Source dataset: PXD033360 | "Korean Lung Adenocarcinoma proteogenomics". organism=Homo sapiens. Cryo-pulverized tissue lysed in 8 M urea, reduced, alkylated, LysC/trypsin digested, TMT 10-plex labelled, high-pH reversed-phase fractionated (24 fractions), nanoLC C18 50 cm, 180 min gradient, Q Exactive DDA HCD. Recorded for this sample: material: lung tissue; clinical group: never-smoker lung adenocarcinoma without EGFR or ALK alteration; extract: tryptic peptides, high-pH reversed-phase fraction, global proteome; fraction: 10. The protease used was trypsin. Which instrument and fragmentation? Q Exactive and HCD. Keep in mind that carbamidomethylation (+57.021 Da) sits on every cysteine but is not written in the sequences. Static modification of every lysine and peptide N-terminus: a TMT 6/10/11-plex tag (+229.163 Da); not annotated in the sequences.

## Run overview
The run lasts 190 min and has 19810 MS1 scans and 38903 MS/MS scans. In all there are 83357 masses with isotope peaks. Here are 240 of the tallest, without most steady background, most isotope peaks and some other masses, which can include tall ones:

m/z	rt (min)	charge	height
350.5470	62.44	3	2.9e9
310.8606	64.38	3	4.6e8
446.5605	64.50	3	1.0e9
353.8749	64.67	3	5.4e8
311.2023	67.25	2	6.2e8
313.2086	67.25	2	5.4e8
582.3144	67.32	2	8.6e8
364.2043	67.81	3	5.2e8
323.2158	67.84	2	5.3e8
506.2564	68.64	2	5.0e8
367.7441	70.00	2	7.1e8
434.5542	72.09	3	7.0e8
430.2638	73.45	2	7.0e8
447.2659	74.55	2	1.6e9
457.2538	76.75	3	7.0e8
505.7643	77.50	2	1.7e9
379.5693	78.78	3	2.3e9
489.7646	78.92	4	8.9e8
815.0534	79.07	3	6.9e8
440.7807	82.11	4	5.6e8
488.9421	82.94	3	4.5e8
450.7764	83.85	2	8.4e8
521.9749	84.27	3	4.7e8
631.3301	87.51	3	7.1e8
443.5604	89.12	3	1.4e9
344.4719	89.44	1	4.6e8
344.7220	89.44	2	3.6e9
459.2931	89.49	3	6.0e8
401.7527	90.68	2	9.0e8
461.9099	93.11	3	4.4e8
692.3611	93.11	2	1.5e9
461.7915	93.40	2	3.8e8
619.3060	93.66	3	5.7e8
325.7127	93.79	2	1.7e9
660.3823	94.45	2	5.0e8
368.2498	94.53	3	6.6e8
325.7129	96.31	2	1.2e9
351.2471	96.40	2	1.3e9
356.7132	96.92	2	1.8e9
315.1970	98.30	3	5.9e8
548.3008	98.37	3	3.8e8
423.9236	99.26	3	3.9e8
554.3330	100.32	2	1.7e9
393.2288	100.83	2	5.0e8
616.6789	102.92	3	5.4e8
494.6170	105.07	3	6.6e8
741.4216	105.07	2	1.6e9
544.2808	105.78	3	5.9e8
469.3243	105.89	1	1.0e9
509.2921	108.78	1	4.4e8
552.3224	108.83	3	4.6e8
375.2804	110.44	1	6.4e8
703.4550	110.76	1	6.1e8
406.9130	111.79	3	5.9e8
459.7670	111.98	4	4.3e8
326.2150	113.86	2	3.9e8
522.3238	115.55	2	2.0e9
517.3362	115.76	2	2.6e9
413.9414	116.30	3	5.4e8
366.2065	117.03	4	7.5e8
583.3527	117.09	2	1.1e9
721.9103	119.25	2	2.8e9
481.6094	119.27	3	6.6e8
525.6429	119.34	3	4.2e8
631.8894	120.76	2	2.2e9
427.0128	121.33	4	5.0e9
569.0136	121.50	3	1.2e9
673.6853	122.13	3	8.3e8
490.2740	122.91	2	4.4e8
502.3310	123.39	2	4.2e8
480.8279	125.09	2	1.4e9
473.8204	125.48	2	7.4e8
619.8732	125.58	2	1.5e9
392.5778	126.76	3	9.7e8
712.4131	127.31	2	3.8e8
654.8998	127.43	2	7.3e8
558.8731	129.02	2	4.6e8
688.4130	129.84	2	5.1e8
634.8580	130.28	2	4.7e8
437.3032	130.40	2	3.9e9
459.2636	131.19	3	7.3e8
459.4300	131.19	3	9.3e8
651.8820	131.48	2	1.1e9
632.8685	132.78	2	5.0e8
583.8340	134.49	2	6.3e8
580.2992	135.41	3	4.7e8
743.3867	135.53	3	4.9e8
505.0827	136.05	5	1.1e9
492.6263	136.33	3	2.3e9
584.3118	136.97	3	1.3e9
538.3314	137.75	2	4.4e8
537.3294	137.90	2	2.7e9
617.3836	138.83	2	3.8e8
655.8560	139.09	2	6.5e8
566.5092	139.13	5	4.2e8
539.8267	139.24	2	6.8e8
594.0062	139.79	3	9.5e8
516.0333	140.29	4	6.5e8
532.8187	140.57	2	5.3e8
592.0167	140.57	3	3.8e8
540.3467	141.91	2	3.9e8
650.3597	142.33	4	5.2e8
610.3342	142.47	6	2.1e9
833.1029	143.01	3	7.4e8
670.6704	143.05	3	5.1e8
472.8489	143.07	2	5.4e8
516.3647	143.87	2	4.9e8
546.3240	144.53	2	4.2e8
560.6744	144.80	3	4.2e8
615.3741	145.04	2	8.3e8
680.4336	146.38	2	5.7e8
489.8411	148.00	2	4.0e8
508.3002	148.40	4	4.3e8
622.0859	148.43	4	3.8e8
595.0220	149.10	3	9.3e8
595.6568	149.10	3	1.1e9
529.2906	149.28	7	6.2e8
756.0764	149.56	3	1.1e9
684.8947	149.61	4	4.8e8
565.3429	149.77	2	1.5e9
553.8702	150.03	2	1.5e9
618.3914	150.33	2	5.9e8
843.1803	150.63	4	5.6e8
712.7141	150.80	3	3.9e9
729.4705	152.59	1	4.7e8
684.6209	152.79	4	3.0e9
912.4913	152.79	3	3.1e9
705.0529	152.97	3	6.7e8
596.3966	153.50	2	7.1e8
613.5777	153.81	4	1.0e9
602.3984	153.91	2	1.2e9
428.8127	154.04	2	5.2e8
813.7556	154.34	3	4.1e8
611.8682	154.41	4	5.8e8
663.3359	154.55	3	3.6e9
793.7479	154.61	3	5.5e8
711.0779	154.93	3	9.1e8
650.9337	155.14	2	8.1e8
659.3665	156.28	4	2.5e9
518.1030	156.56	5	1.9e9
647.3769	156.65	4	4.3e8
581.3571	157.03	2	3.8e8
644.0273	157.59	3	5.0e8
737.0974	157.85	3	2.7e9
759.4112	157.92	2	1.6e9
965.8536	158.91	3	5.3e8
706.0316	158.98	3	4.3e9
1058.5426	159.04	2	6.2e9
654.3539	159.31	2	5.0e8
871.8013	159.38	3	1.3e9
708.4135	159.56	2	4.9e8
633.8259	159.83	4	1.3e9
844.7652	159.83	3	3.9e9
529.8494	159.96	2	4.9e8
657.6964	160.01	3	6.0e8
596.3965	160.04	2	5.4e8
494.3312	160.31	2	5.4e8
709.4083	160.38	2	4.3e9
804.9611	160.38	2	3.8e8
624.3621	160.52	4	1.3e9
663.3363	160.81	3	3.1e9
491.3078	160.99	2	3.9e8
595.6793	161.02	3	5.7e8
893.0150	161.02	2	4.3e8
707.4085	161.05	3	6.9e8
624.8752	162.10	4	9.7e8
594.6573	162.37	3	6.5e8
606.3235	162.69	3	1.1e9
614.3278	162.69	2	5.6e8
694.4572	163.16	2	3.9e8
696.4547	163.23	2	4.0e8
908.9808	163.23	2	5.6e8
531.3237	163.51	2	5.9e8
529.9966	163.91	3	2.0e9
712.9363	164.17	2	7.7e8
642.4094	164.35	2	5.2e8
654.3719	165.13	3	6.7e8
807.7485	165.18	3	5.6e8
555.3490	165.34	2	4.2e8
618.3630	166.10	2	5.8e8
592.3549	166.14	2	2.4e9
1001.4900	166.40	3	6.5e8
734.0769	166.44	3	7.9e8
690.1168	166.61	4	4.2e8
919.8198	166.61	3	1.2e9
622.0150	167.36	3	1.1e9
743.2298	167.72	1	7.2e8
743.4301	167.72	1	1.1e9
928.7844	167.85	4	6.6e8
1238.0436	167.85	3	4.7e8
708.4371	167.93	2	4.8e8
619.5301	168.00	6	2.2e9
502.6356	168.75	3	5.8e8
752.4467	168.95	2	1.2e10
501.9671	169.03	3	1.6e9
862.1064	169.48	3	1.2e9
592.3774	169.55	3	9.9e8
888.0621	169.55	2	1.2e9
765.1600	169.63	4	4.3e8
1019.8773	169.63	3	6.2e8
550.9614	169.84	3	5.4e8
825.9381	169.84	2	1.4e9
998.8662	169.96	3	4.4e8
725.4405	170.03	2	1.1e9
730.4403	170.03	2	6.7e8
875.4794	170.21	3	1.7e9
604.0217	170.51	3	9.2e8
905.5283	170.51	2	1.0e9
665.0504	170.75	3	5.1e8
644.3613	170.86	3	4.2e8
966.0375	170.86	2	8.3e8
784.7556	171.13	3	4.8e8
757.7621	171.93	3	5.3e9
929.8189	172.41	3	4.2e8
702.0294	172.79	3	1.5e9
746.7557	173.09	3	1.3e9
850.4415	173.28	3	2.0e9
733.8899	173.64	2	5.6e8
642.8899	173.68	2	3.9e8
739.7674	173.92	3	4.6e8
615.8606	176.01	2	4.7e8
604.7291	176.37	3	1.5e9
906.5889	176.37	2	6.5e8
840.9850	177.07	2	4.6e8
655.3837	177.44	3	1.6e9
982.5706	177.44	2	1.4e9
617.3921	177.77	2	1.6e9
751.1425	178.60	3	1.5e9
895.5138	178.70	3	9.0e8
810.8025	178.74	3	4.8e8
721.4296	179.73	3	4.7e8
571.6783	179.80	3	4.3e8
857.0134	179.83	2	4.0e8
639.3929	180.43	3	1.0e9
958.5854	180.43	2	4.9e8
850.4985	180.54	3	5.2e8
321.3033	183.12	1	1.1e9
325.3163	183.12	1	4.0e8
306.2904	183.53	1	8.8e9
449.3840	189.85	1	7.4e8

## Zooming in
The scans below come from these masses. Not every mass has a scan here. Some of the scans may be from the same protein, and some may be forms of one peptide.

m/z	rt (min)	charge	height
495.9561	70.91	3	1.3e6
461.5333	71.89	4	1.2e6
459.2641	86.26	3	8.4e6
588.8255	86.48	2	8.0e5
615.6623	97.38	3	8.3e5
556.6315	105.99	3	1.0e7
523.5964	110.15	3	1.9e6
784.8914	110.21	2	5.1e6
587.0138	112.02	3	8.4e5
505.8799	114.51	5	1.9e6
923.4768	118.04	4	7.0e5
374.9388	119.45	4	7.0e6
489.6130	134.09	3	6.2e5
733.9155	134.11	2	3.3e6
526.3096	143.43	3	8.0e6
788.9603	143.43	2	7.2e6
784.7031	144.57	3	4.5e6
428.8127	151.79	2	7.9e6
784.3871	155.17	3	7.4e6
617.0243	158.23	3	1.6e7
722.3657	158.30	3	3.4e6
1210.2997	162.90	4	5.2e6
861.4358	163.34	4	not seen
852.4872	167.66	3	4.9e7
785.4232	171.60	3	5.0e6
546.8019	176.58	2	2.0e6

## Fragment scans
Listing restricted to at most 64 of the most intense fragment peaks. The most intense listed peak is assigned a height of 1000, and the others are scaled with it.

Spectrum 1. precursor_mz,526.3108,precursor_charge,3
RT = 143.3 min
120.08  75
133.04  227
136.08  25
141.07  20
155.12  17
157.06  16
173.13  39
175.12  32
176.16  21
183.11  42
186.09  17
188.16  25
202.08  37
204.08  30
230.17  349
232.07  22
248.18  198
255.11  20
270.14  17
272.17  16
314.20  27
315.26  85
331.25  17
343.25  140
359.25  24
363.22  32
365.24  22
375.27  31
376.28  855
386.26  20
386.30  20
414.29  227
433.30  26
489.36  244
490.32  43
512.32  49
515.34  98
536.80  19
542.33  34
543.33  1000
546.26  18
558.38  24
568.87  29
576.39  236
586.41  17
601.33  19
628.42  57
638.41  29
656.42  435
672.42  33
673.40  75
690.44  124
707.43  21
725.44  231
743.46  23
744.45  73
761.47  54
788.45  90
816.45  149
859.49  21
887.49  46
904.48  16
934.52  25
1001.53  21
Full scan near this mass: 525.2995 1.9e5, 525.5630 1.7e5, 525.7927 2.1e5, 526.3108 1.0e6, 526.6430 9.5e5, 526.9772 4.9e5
Fragment assignments:
y1 +K 376.28
y2 +I 489.36
y3 +S 576.39
y4 +N 690.44
y5 +A 761.47
b1 +I 343.25
b2 +A 414.29
b3 +E 543.33
b4 +L 656.42
b5 +C 816.45
b6 +A 887.49
b7 +N 1001.53
y1-NH3 359.25
y3-H2O 558.38
y4-H2O 672.42
y4-NH3 673.40
y5-H2O 743.46
y5-NH3 744.45
y6-NH3 904.48
b4-H2O 638.41
a1 315.26
a2 386.30
a3 515.34
a4 628.42
a5 788.45
a6 859.49
int(AN) 186.09
int(NS) 202.08
int(CA-CO) 204.08
int(CA) 232.07
immonium C(cam) 133.04
cleaved tag 230.17
Candidates, best first: {"IAELCANSIK": 0.99}
From: Desmoplakin (DSP, P15924)

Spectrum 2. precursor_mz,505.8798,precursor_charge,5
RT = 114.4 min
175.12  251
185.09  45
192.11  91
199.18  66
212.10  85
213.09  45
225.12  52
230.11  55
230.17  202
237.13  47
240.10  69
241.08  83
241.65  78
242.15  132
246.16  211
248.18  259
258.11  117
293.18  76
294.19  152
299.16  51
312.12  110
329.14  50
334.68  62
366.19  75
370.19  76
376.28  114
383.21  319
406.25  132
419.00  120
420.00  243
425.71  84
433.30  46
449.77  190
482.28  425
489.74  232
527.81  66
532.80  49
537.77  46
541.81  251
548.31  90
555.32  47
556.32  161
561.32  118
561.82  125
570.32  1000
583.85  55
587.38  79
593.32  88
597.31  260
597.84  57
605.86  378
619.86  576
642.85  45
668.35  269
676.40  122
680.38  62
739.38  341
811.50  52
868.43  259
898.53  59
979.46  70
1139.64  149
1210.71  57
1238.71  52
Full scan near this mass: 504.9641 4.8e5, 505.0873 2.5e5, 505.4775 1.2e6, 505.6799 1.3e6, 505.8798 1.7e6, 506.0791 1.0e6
Fragment assignments:
y1 +R 175.12
y2 +A 246.16
y3 +H 383.21
y3++ 192.11
y4 +V 482.28
y4++ 241.65
y5 +D 597.31
y5++ 299.16
y6 +A 668.35
y6++ 334.68
y7 +A 739.38
y7++ 370.19
y8 +E 868.43
y17+++ 593.32
y3-NH3 366.19
y8-H2O++ 425.71
y9-NH3 979.46
y9-H2O++ 489.74
b5-CH4SO 811.50
b6-CH4SO 898.53
b9-CH4SO 1139.64
b10-CH4SO 1238.71
b10-H2O++ 642.85
int(AAD) 258.11
int(QEA) 329.14
cleaved tag 230.17
Candidates, best first: {"RTM(+15.99)IQSPSGVILQEAADVHAR with an M+1 precursor": 0.80, "RTMIQSP(+15.99)SGVILQEAADVHAR with an M+1 precursor": 0.10}
From: Desmoplakin (DSP, P15924)

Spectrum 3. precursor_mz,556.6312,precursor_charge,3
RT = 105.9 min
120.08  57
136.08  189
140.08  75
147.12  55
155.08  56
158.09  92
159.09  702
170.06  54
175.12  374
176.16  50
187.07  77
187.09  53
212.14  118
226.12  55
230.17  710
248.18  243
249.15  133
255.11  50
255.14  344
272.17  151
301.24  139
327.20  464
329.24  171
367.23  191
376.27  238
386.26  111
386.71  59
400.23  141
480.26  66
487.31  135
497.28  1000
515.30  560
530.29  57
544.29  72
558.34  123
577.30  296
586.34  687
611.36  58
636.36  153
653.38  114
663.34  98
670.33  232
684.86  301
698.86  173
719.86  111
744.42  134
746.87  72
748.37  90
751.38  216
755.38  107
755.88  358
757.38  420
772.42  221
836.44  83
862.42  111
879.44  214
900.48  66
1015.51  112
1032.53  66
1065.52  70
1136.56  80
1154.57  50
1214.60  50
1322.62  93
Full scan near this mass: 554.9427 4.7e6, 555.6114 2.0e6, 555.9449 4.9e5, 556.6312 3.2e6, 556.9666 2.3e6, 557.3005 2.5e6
Fragment assignments:
y1 +R 175.12
y2 +P 272.17
y4 +GA 400.23
y5 +P 497.28
y5++ 249.15
y6 +R 653.38
y6++ 327.20
y10++ 577.30
y12++ +GE 670.33
b1 +V 329.24
b2 +G 386.26
b3 +E 515.30
b4 +A 586.34
b5 +W 772.42
b6 +Q 900.48
b7 +D 1015.51
b10++ +RPG 663.34
b11++ +A 698.86
y1-NH3 158.09
y2-NH3 255.14
y5-NH3 480.26
y6-NH3 636.36
y7-NH3 751.38
y8-NH3 879.44
y9-NH3 1065.52
y10-NH3 1136.56
y12-NH3 1322.62
b8-NH3 1154.57
a1 301.24
a3 487.31
a4 558.34
a5 744.42
int(PG) 155.08
int(GE) 187.07
int(PGA) 226.12
immonium W 159.09
cleaved tag 230.17
Candidates, best first: {"VGEAWQDRPGAPR": 0.99}
From: Zinc finger protein 185 (ZNF185, O15231)

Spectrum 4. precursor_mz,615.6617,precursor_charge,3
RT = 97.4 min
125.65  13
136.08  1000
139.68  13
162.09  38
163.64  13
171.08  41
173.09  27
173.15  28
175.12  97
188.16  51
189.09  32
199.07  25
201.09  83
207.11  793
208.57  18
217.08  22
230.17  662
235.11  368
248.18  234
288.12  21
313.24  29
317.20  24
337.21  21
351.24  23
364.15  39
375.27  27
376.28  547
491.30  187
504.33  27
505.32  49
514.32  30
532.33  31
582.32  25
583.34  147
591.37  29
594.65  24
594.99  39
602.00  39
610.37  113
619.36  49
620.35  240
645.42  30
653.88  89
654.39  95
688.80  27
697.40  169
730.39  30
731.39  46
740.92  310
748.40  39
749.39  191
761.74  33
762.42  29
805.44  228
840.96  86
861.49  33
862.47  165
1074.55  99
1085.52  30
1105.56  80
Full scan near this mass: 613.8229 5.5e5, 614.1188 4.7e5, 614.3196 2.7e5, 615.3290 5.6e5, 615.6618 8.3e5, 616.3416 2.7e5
Fragment assignments: -
Candidates, best first: no peptide assigned

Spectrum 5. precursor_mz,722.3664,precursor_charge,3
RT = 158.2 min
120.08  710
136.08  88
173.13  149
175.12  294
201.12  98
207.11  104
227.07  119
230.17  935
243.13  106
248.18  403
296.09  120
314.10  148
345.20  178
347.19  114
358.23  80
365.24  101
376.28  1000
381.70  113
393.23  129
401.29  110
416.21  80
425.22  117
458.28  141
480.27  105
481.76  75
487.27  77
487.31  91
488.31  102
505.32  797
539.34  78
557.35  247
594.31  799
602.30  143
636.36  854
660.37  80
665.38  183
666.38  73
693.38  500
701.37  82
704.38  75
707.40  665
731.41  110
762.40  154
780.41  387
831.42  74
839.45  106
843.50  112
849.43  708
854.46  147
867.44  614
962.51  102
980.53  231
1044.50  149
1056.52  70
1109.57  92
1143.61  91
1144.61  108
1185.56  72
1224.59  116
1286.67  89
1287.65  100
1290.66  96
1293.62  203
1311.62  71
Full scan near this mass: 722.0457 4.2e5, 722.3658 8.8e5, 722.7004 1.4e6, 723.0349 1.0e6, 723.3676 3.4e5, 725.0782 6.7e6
Fragment assignments:
y1 +K 376.28
y2 +E 505.32
y3 +M 636.36
y4 +A 707.40
y5 +F 854.46
y7 +DS 1056.52
y8 +E 1185.56
b1 +Y 393.23
b2 +S 480.27
b3 +N 594.31
b4 +V 693.38
b5 +S 780.41
b6 +S 867.44
b7 +I 980.53
b8 +E 1109.57
b9 +D 1224.59
b10 +S 1311.62
y2-H2O 487.31
y4-H2O++ 345.20
b5-H2O 762.40
b6-H2O 849.43
b7-H2O 962.51
b10-H2O 1293.62
a1 365.24
a4 665.38
a6 839.45
int(SI-CO) 173.13
int(SI) 201.12
int(IE) 243.13
immonium F 120.08
immonium Y 136.08
cleaved tag 230.17
Candidates, best first: {"YSNVSSIEDSFAMEK": 0.99}
From: Zinc finger protein 185 (ZNF185, O15231)
Likely interfering peptide: QEDVVEDLLR/2 at m/z 722.89, with y1 175.12, y3 401.29, b2 487.27, b3 602.30, b4 701.37, y7 843.50, b7 1044.50

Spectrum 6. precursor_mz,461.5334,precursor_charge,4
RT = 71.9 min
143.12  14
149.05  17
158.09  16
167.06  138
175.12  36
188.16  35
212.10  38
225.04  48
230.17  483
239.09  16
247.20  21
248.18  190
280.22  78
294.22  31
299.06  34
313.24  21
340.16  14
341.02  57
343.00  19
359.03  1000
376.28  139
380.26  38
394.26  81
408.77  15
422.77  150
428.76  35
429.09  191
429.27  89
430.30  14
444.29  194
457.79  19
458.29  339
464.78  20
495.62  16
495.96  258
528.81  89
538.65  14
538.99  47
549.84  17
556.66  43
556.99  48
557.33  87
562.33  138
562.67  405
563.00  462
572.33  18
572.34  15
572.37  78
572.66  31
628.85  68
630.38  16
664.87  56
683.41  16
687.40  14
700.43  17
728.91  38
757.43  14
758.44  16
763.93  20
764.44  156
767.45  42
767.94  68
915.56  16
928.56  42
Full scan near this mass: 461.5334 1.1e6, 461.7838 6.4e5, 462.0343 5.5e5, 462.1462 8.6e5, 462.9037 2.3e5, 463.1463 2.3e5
Fragment assignments:
y1 +K 376.28
y6 928.56
y6++ 464.78
y8++ +GA 528.81
y10++ +AE 628.85
b1++ +K 294.22
b3++ +AE 394.26
b4++ +G 422.77
b5 +A 915.56
b5++ 458.29
y3-NH3 572.37
y4-NH3 700.43
cleaved tag 230.17
Candidates, best first: {"KAEGAPNQGRK": 0.98}
From: Ribosome-binding protein 1 (RRBP1, Q9P2E9)

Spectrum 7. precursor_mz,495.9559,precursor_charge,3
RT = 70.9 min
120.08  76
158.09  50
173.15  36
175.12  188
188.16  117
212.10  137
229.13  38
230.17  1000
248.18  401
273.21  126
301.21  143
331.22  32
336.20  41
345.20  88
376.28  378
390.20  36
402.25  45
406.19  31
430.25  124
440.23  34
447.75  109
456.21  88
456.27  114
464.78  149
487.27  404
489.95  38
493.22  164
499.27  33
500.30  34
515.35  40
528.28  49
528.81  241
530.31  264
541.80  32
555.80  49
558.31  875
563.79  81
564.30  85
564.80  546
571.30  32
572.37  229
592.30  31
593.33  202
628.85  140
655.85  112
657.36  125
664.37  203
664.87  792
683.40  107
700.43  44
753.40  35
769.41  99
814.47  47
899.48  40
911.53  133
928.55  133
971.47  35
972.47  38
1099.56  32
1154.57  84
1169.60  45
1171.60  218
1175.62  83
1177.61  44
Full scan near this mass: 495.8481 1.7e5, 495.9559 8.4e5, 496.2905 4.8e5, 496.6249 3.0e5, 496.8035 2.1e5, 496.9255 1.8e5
Against scan 6, the neutral mass is about 357.26 Da lighter. Shared peaks include scan 6's y1, y6, y6++ and y8++. Moved by the same mass: scan 6's b5 to 558.31 (b4 here).
Fragment assignments:
y1 +K 376.28
y6 928.55
y6++ 464.78
y7++ +A 500.30
y8++ +G 528.81
y9++ +E 593.33
b1 +A 301.21
b2 +E 430.25
b3 +G 487.27
b4 +A 558.31
b6 +PN 769.41
b9++ +QGR 555.80
y2-NH3 515.35
y3-NH3 572.37
y4-NH3 700.43
y5-NH3 814.47
y6-NH3 911.53
y6-NH3++ 456.27
a1 273.21
a2 402.25
a4 530.31
parent-H2O+++ 489.95
cleaved tag 230.17
Candidates, best first: {"AEGAPNQGRK": 0.99}
From: Ribosome-binding protein 1 (RRBP1, Q9P2E9)

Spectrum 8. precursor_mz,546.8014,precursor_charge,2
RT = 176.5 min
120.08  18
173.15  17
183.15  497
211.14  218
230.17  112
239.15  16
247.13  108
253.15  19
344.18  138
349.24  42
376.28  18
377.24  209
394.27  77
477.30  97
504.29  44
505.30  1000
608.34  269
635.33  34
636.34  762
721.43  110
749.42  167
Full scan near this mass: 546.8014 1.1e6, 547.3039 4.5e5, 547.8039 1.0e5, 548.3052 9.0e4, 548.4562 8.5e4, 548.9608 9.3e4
Fragment assignments:
y2 +LD 247.13
y3 +P 344.18
b1 +F 377.24
b2 +Q 505.30
b3 +M 636.34
b4 +I 749.42
a1 349.24
a2 477.30
a3 608.34
a4 721.43
int(IP-CO) 183.15
int(IP) 211.14
immonium F 120.08
cleaved tag 230.17
Candidates, best first: {"FQMIPLD": 0.98}
From: Thrombospondin-1 (THBS1, P07996)

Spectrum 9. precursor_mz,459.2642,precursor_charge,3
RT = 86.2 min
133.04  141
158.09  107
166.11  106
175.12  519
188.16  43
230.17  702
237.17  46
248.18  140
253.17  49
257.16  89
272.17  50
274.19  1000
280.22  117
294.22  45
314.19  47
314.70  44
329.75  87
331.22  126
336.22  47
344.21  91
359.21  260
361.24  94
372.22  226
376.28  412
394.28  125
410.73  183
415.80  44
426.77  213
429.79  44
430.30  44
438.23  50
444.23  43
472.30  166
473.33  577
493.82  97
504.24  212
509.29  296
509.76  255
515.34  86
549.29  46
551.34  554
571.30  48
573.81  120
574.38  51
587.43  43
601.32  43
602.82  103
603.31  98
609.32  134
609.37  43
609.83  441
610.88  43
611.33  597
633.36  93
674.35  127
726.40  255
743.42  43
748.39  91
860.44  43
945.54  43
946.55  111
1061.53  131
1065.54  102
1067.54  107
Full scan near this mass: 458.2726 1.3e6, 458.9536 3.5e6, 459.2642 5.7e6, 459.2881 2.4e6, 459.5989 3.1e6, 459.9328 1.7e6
Fragment assignments:
y1 +K 376.28
y2 +P 473.33
y2++ 237.17
y3 +C 633.36
y4 +D 748.39
y6++ +IR 509.29
b1 +E 359.21
b2 +I 472.30
b3++ +R 314.70
b4 +D 743.42
b4++ 372.22
y5-NH3++ 444.23
b4-NH3 726.40
a1 331.22
immonium C(cam) 133.04
cleaved tag 230.17
Candidates, best first: {"EIRDCPK": 0.99}
From: Zinc finger protein 185 (ZNF185, O15231)

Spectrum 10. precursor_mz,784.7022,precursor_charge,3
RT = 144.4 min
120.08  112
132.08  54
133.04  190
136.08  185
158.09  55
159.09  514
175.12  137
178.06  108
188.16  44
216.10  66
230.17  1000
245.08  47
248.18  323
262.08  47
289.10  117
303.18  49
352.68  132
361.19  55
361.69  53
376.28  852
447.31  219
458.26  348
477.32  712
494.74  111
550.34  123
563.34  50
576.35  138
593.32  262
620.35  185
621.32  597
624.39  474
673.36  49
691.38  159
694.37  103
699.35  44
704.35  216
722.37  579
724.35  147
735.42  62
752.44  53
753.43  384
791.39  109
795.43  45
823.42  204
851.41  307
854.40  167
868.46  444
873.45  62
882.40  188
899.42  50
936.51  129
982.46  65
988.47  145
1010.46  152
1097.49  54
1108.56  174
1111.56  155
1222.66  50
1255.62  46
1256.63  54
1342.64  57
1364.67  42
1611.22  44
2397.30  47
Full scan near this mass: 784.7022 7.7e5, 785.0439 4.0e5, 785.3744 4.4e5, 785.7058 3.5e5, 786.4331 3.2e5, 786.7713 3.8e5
Fragment assignments:
y1 +K 376.28
y2 +T 477.32
y3 +F 624.39
y4 +E 753.43
y5 +D 868.46
y7 +GW 1111.56
y9 +GS 1255.62
y10 +S 1342.64
b4 458.26
b5 +Y 621.32
b6 +T 722.37
b7 +C 882.40
b8 +Q 1010.46
b9 +S 1097.49
y4-H2O 735.42
b6-H2O 704.35
a5 593.32
a6 694.37
a7 854.40
a8 982.46
int(QS) 216.10
int(DE) 245.08
int(TC) 262.08
int(CQ) 289.10
immonium F 120.08
immonium C(cam) 133.04
immonium Y 136.08
immonium W 159.09
cleaved tag 230.17
y9 isotope 1256.63
Candidates, best first: {"GGGGYTCQSGSGWDEFTK": 0.99}
From: Desmoplakin (DSP, P15924)

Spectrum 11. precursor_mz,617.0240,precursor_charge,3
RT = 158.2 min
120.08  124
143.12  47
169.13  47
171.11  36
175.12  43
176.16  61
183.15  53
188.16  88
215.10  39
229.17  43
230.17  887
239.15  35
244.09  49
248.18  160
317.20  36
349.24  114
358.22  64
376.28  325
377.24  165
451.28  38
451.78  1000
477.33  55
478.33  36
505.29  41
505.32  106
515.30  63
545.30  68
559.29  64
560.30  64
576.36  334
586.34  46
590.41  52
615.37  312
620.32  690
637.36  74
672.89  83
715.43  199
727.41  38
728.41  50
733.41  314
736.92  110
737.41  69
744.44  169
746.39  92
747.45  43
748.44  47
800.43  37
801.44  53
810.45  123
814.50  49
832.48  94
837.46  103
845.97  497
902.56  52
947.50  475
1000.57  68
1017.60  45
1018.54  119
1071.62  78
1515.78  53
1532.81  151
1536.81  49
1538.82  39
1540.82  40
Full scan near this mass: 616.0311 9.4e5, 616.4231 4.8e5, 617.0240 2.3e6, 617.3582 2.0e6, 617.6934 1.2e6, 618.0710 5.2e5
Fragment assignments:
y1 +K 376.28
y2 +E 505.32
y3 +A 576.36
y6 +AVR 902.56
y6++ 451.78
y7 +D 1017.60
y9++ +LV 615.37
y11++ +QD 736.92
b1 +F 377.24
b2 +Q 505.29
b3 +D 620.32
b4 +L 733.41
b5 +V 832.48
b6 +D 947.50
b7 +A 1018.54
b9++ +VR 637.36
y4-NH3 715.43
y4-NH3++ 358.22
y5-NH3 814.50
y7-NH3 1000.57
a1 349.24
int(AV-CO) 143.12
int(AV) 171.11
int(VD) 215.10
int(QD) 244.09
immonium F 120.08
cleaved tag 230.17
Candidates, best first: {"FQDLVDAVRAEK": 0.99}
From: Thrombospondin-1 (THBS1, P07996)

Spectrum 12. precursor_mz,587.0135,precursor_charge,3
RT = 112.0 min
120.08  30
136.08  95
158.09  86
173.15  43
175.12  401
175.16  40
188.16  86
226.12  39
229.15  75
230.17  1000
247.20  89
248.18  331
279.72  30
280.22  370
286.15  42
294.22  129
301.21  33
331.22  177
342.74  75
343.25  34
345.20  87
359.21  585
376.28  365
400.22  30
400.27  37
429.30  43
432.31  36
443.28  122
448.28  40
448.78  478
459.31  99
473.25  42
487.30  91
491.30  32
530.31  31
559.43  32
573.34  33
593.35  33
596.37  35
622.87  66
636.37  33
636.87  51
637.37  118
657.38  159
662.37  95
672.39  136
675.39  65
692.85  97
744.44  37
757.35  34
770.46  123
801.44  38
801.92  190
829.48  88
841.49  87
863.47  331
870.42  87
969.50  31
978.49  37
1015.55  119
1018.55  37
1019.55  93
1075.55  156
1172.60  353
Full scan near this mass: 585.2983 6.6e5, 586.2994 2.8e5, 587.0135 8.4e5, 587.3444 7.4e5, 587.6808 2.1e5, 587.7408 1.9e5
Fragment assignments:
y1 +R 175.12
y4 +ALQ 487.30
y7 +YNV 863.47
y8 +D 978.49
y9 +P 1075.55
y10 +P 1172.60
b1++ +K 294.22
b2++ +P 342.74
b4++ +PD 448.78
b5++ +Y 530.31
b7++ +NV 636.87
b8++ +A 672.39
y1-NH3 158.09
y2-NH3 286.15
a1 559.43
immonium Y 136.08
cleaved tag 230.17
Candidates, best first: {"KPPDYNVALQR": 0.99}
From: Rap guanine nucleotide exchange factor 2 (RAPGEF2, Q9Y4G8)

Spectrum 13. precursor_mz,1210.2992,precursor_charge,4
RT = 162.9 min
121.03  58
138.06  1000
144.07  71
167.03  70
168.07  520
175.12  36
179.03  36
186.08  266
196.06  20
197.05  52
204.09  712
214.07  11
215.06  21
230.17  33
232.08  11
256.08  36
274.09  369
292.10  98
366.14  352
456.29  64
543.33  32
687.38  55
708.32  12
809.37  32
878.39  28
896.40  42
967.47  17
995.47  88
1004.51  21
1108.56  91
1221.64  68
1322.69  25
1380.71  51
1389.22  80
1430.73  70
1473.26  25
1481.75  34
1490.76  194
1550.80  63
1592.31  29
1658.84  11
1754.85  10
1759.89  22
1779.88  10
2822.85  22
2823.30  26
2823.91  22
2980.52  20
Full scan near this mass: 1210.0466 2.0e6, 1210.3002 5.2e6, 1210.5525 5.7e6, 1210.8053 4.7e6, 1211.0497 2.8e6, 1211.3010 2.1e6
Fragment assignments:
y1 +R 175.12
y4 +PAI 456.29
y5 +S 543.33
y7 +GS 687.38
b5 708.32
b6 +T 809.37
b7 +S 896.40
b8 +V 995.47
b9 +L 1108.56
b10 +L 1221.64
b11 +T 1322.69
b13 +LD 1550.80
b7-H2O 878.39
a8 967.47
HexNAc fragment oxonium 138.06
HexNAc fragment oxonium 144.07
HexNAc-2H2O oxonium 168.07
HexNAc-H2O oxonium 186.08
HexNAc oxonium 204.09
HexHexNAc oxonium 366.14
Y0++ 1389.22
Y1++ 1490.76
Y2++ 1592.31
Y1 2980.52
cleaved tag 230.17
Candidates, best first: {"GCSSSTSVLLTLDNNVVNGSSPAIR carrying about 2061 Da of N-glycan of unsettled composition": 0.90}
From: Thrombospondin-1 (THBS1, P07996)

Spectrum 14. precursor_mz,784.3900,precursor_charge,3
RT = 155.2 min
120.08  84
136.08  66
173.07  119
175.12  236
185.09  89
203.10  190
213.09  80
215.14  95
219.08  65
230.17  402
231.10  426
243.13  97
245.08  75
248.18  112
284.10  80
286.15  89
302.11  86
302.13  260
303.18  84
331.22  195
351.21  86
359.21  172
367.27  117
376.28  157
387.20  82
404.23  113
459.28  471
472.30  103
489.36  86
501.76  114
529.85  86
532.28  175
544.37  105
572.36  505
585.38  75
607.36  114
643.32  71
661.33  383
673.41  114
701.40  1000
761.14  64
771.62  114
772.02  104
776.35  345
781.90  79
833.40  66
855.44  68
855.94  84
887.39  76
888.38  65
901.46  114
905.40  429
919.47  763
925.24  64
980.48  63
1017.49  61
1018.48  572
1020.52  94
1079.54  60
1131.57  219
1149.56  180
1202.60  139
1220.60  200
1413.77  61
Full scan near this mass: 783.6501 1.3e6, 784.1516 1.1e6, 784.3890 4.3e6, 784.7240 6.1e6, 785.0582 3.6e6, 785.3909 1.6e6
Fragment assignments:
y1 +R 175.12
y2 +Q 303.18
y3 +T 404.23
y4 +Q 532.28
y5 +E 661.33
y6 +D 776.35
y7 +E 905.40
y8 +L 1018.48
y9 +I 1131.57
y10 +A 1202.60
b1 +T 331.22
b2 +Q 459.28
b3 +L 572.36
b4 +E 701.40
b5 +W(+31.99) 919.47
b6 +T 1020.52
b7 +E 1149.56
b8 +A 1220.60
y2-NH3 286.15
y3-NH3 387.20
y5-H2O 643.32
y7-H2O 887.39
b5-H2O 901.46
a3 544.37
a4 673.41
int(TE-CO) 203.10
int(TE-H2O) 213.09
int(LE-CO) 215.14
int(TE) 231.10
int(LE) 243.13
int(ED) 245.08
int(TEA) 302.13
cleaved tag 230.17
Candidates, best first: {"TQLEW(+31.99)TEAILEDEQTQR": 0.90}
From: Ribosome-binding protein 1 (RRBP1, Q9P2E9)

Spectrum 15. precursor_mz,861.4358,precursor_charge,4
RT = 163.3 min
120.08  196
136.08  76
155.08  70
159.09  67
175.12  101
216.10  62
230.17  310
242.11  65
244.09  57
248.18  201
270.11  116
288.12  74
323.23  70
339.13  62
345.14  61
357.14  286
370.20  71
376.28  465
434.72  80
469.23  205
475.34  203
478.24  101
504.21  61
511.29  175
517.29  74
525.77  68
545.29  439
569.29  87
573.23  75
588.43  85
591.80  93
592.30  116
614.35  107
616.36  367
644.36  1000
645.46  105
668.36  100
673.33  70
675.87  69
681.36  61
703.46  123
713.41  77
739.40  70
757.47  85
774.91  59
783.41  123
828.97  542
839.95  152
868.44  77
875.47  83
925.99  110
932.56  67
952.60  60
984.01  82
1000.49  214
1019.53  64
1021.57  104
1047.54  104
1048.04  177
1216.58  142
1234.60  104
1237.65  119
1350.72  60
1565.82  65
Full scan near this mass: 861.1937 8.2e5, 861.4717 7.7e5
Fragment assignments:
y1 +K 376.28
y2 +V 475.34
y3 +L 588.43
y4 +D 703.46
y6 +TQ 932.56
b3 +DHS 569.29
b4 +V 668.36
b5 +A 739.40
b5++ 370.20
b6 +E 868.44
b6++ 434.72
b7++ +S 478.24
b9++ +LN 591.80
b10++ +Y 673.33
b7-H2O++ 469.23
b8-H2O++ 525.77
int(AES-H2O) 270.11
int(AES) 288.12
int(TQD) 345.14
immonium Y 136.08
immonium W 159.09
cleaved tag 230.17
b9++ isotope 592.30
Candidates, best first: {"DHSVAESLNYVASWNMSM(+15.99)LQTQDLVK with an M+2 precursor": 0.45, "DHSVAESLNYVASWNM(+15.99)SMLQTQDLVK with an M+2 precursor": 0.30, "DHSVAESLNYVASW(+15.99)NMSMLQTQDLVK with an M+2 precursor": 0.05, "DHSVAESLNYVASWN(+0.98)M(+15.99)SMLQTQDLVK with an M+1 precursor": 0.05}
From: Delta(3,5)-Delta(2,4)-dienoyl-CoA isomerase, mitochondrial (ECH1, Q13011)

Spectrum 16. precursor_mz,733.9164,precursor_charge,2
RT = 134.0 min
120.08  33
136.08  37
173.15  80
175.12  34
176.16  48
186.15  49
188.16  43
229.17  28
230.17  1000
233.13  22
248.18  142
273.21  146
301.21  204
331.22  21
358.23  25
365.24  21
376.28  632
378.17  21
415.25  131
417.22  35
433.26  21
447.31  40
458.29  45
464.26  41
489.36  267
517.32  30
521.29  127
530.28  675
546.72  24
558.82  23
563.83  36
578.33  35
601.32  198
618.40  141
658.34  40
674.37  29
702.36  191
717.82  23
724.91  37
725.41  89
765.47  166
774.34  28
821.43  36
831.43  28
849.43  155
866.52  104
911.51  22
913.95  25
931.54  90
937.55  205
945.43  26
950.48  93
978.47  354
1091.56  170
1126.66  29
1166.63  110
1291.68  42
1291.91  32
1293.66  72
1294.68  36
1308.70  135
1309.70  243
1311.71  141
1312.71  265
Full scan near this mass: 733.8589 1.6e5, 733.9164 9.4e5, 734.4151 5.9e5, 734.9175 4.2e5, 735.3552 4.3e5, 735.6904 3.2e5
Fragment assignments:
y1 +K 376.28
y2 +I 489.36
y3 +E 618.40
y4 +F 765.47
y5 +T 866.52
y6 +A 937.55
y8 +ND 1166.63
b1 +A 301.21
b2 +N 415.25
b3 +D 530.28
b4 +A 601.32
b5 +T 702.36
b6 +F 849.43
b7 +E 978.47
b8 +I 1091.56
b6-H2O 831.43
a1 273.21
a5 674.37
a6 821.43
a7 950.48
parent-H2O++ 724.91
parent-NH3++ 725.41
int(TFE) 378.17
immonium F 120.08
cleaved tag 230.17
Candidates, best first: {"ANDATFEIK": 0.99}
From: Pyruvate dehydrogenase E1 component subunit alpha, somatic form, mitochondrial (PDHA1, P08559)

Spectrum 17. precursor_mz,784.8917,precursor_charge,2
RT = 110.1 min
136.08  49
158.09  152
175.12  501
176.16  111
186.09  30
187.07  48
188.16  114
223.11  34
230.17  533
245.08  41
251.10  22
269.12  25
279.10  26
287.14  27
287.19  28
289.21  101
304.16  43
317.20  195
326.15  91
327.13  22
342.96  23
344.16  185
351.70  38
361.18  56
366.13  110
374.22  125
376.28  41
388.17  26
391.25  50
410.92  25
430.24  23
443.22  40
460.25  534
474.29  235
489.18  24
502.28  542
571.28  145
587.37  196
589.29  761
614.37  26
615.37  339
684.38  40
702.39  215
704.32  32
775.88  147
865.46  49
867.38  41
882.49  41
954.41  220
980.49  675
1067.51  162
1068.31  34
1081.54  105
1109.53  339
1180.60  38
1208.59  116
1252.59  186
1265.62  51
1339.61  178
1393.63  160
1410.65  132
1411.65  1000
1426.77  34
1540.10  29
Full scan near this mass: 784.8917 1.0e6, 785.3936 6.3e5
Fragment assignments:
y1 +R 175.12
y2 +E 304.16
y3 +G 361.18
y4 +V 460.25
y5 +E 589.29
y6 +D 704.32
y7 +Y 867.38
y8 +S 954.41
y9 +I 1067.51
y11 +GQ 1252.59
b1 +S 317.20
b2 +G 374.22
b3 +Q 502.28
b4 +I 615.37
b5 +S 702.39
b6 +Y 865.46
b7 +D 980.49
b8 +E 1109.53
b9 +V 1208.59
b10 +G 1265.62
y1-NH3 158.09
y2-NH3 287.14
y3-NH3 344.16
y4-NH3 443.22
y5-H2O 571.28
b5-H2O 684.38
a1 289.21
a3 474.29
a4 587.37
a8 1081.54
a9 1180.60
parent-H2O++ 775.88
int(GQ) 186.09
int(GE) 187.07
int(SY-CO) 223.11
int(DE) 245.08
int(SY) 251.10
int(YD) 279.10
int(SYD) 366.13
immonium Y 136.08
cleaved tag 230.17
Candidates, best first: {"SGQISYDEVGER": 0.99}
From: Desmoplakin (DSP, P15924)

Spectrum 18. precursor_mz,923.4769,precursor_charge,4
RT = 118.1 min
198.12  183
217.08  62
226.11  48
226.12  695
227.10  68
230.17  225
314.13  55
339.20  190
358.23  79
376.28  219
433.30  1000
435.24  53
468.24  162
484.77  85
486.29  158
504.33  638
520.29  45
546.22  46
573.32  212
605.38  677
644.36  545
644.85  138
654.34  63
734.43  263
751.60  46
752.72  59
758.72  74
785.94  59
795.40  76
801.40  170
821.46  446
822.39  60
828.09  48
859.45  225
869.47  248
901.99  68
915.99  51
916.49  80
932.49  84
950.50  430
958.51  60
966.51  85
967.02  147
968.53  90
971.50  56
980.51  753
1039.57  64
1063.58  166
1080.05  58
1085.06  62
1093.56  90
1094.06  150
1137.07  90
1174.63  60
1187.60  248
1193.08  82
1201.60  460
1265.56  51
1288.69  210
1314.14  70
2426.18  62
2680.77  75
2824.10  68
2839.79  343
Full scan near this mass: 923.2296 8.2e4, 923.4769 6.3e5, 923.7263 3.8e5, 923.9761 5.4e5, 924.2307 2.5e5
Fragment assignments:
y1 +K 376.28
y2 +G 433.30
y3 +A 504.33
y4 +T 605.38
y5 +E 734.43
y6 +S 821.46
y7 +E 950.50
y8 +L 1063.58
y10 +PQ 1288.69
y10++ 644.85
b1 +Q 358.23
b2 +Q 486.29
b3 +S 573.32
b4 +A 644.36
b6 +PQ 869.47
b7 +V 968.53
b8 +A 1039.57
b14++ 859.45
b15++ +L 915.99
b16++ +E 980.51
b18++ +PE 1093.56
b19++ +S 1137.07
b20++ +E 1201.60
b20+++ 801.40
b22++ +PQ 1314.14
y7-H2O 932.49
b16-H2O++ 971.50
b20-NH3++ 1193.08
int(PQ-CO) 198.12
int(ES) 217.08
int(PQ) 226.12
int(EP) 227.10
int(PES) 314.13
int(PQL) 339.20
int(EPQL) 468.24
cleaved tag 230.17
b15++ isotope 916.49
b18++ isotope 1094.06
Candidates, best first: {"QQSAPQVAVNGHRDLEPESEPQLESETAGK with an M+1 precursor": 0.99}
From: Epidermal growth factor receptor kinase substrate 8-like protein 1 (EPS8L1, Q8TE68)

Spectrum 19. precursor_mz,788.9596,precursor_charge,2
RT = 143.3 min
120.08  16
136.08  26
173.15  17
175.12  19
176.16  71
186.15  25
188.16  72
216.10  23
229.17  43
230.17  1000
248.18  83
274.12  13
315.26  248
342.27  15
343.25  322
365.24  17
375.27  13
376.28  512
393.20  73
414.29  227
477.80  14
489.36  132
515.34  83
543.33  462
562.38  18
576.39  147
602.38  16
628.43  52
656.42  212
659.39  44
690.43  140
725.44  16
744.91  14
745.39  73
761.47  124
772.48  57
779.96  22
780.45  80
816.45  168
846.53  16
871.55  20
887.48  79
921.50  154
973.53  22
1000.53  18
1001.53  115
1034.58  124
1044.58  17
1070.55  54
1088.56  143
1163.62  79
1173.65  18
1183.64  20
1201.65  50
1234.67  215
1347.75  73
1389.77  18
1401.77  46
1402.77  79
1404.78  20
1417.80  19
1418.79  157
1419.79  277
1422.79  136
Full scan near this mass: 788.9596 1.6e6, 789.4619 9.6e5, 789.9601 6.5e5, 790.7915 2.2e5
Same neutral mass as scan 1, at another charge and at about the same time. Shared peaks include that scan's b5, b6, b7, y1, y2, y3, y4 and y5.
Fragment assignments:
y1 +K 376.28
y2 +I 489.36
y3 +S 576.39
y4 +N 690.43
y5 +A 761.47
y6 +C 921.50
y7 +L 1034.58
y8 +E 1163.62
y9 +A 1234.67
b1 +I 343.25
b2 +A 414.29
b3 +E 543.33
b4 +L 656.42
b5 +C 816.45
b6 +A 887.48
b7 +N 1001.53
b8 +S 1088.56
b9 +I 1201.65
b8-H2O 1070.55
b9-H2O 1183.64
a1 315.26
a3 515.34
a4 628.43
a7 973.53
a9 1173.65
parent-H2O++ 779.96
parent-NH3++ 780.45
int(LC) 274.12
cleaved tag 230.17
Candidates, best first: {"IAELCANSIK": 0.99}
From: Desmoplakin (DSP, P15924)

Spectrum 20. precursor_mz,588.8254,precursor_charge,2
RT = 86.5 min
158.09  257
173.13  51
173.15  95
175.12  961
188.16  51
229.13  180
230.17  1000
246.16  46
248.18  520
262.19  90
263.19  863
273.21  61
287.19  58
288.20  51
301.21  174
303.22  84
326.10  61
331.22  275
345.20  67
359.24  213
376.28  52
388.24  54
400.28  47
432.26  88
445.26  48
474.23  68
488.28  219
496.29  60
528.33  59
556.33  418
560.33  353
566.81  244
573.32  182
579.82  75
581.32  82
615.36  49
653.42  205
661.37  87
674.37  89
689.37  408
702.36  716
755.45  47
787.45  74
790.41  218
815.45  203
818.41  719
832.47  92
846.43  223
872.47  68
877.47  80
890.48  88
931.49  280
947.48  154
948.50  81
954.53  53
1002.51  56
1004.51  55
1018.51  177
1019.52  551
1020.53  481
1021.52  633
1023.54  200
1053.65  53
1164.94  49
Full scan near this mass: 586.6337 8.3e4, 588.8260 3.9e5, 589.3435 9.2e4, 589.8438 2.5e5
Fragment assignments:
y1 +R 175.12
y2 +A 246.16
y3 +L 359.24
y4 +Q(+0.98) 488.28
y7 +TQE 846.43
b1 +T 331.22
b2 +T 432.26
b3 +Q 560.33
b4 +E 689.37
b5 +Q(+0.98) 818.41
b6 +L 931.49
y1-NH3 158.09
y2-NH3 229.13
a1 303.22
a4 661.37
a5 790.41
parent-H2O++ 579.82
cleaved tag 230.17
Candidates, best first: {"TTQEQ(+0.98)LAR": 0.99}
From: Ribosome-binding protein 1 (RRBP1, Q9P2E9)

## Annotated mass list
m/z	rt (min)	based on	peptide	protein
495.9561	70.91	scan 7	AEGAPNQGRK	RRBP1
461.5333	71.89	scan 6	KAEGAPNQGRK	RRBP1
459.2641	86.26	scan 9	EIRDCPK	ZNF185
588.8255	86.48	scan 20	TTQEQ(+0.98)LAR	RRBP1
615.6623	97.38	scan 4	unlabelled	-
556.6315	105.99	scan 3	VGEAWQDRPGAPR	ZNF185
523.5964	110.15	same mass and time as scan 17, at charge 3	SGQISYDEVGER	DSP
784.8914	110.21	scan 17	SGQISYDEVGER	DSP
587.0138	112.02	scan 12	KPPDYNVALQR	RAPGEF2
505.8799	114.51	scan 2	RTM(+15.99)IQSPSGVILQEAADVHAR with an M+1 precursor (site uncertain)	DSP
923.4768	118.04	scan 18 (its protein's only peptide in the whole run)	QQSAPQVAVNGHRDLEPESEPQLESETAGK with an M+1 precursor	EPS8L1 (rests on one peptide)
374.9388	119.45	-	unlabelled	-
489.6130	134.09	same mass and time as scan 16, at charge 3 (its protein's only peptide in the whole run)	ANDATFEIK	PDHA1 (rests on one peptide)
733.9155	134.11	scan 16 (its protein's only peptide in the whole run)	ANDATFEIK	PDHA1 (rests on one peptide)
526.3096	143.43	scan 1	IAELCANSIK	DSP
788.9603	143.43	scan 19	IAELCANSIK	DSP
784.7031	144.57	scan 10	GGGGYTCQSGSGWDEFTK	DSP
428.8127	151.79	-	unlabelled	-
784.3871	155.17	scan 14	TQLEW(+31.99)TEAILEDEQTQR	RRBP1
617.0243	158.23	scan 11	FQDLVDAVRAEK	THBS1
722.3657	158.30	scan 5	YSNVSSIEDSFAMEK	ZNF185
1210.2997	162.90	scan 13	GCSSSTSVLLTLDNNVVNGSSPAIR carrying about 2061 Da of N-glycan of unsettled composition	THBS1
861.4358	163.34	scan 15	DHSVAESLNYVASWNMSM(+15.99)LQTQDLVK with an M+2 precursor (modification uncertain)	ECH1
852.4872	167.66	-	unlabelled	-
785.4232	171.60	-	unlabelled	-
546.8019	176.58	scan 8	FQMIPLD	THBS1

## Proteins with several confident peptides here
- Scans 1, 2, 10, 17 and 19: 4 peptides of Desmoplakin (DSP, P15924). These scans cover residues 168-185, 950-959, 982-1002 and 2238-2249 of its 2871 residues.
- Scans 3, 5 and 9: 3 peptides of Zinc finger protein 185 (ZNF185, O15231). These scans cover residues 483-495, 597-611 and 635-641 of its 689 residues.
- Scans 6, 7, 14 and 20: 4 peptides of Ribosome-binding protein 1 (RRBP1, Q9P2E9). These scans cover residues 211-221, 1292-1308 and 1376-1383 of its 1410 residues.
- Scans 8, 11 and 13: 3 peptides of Thrombospondin-1 (THBS1, P07996). These scans cover residues 75-86, 231-255 and 960-966 of its 1170 residues.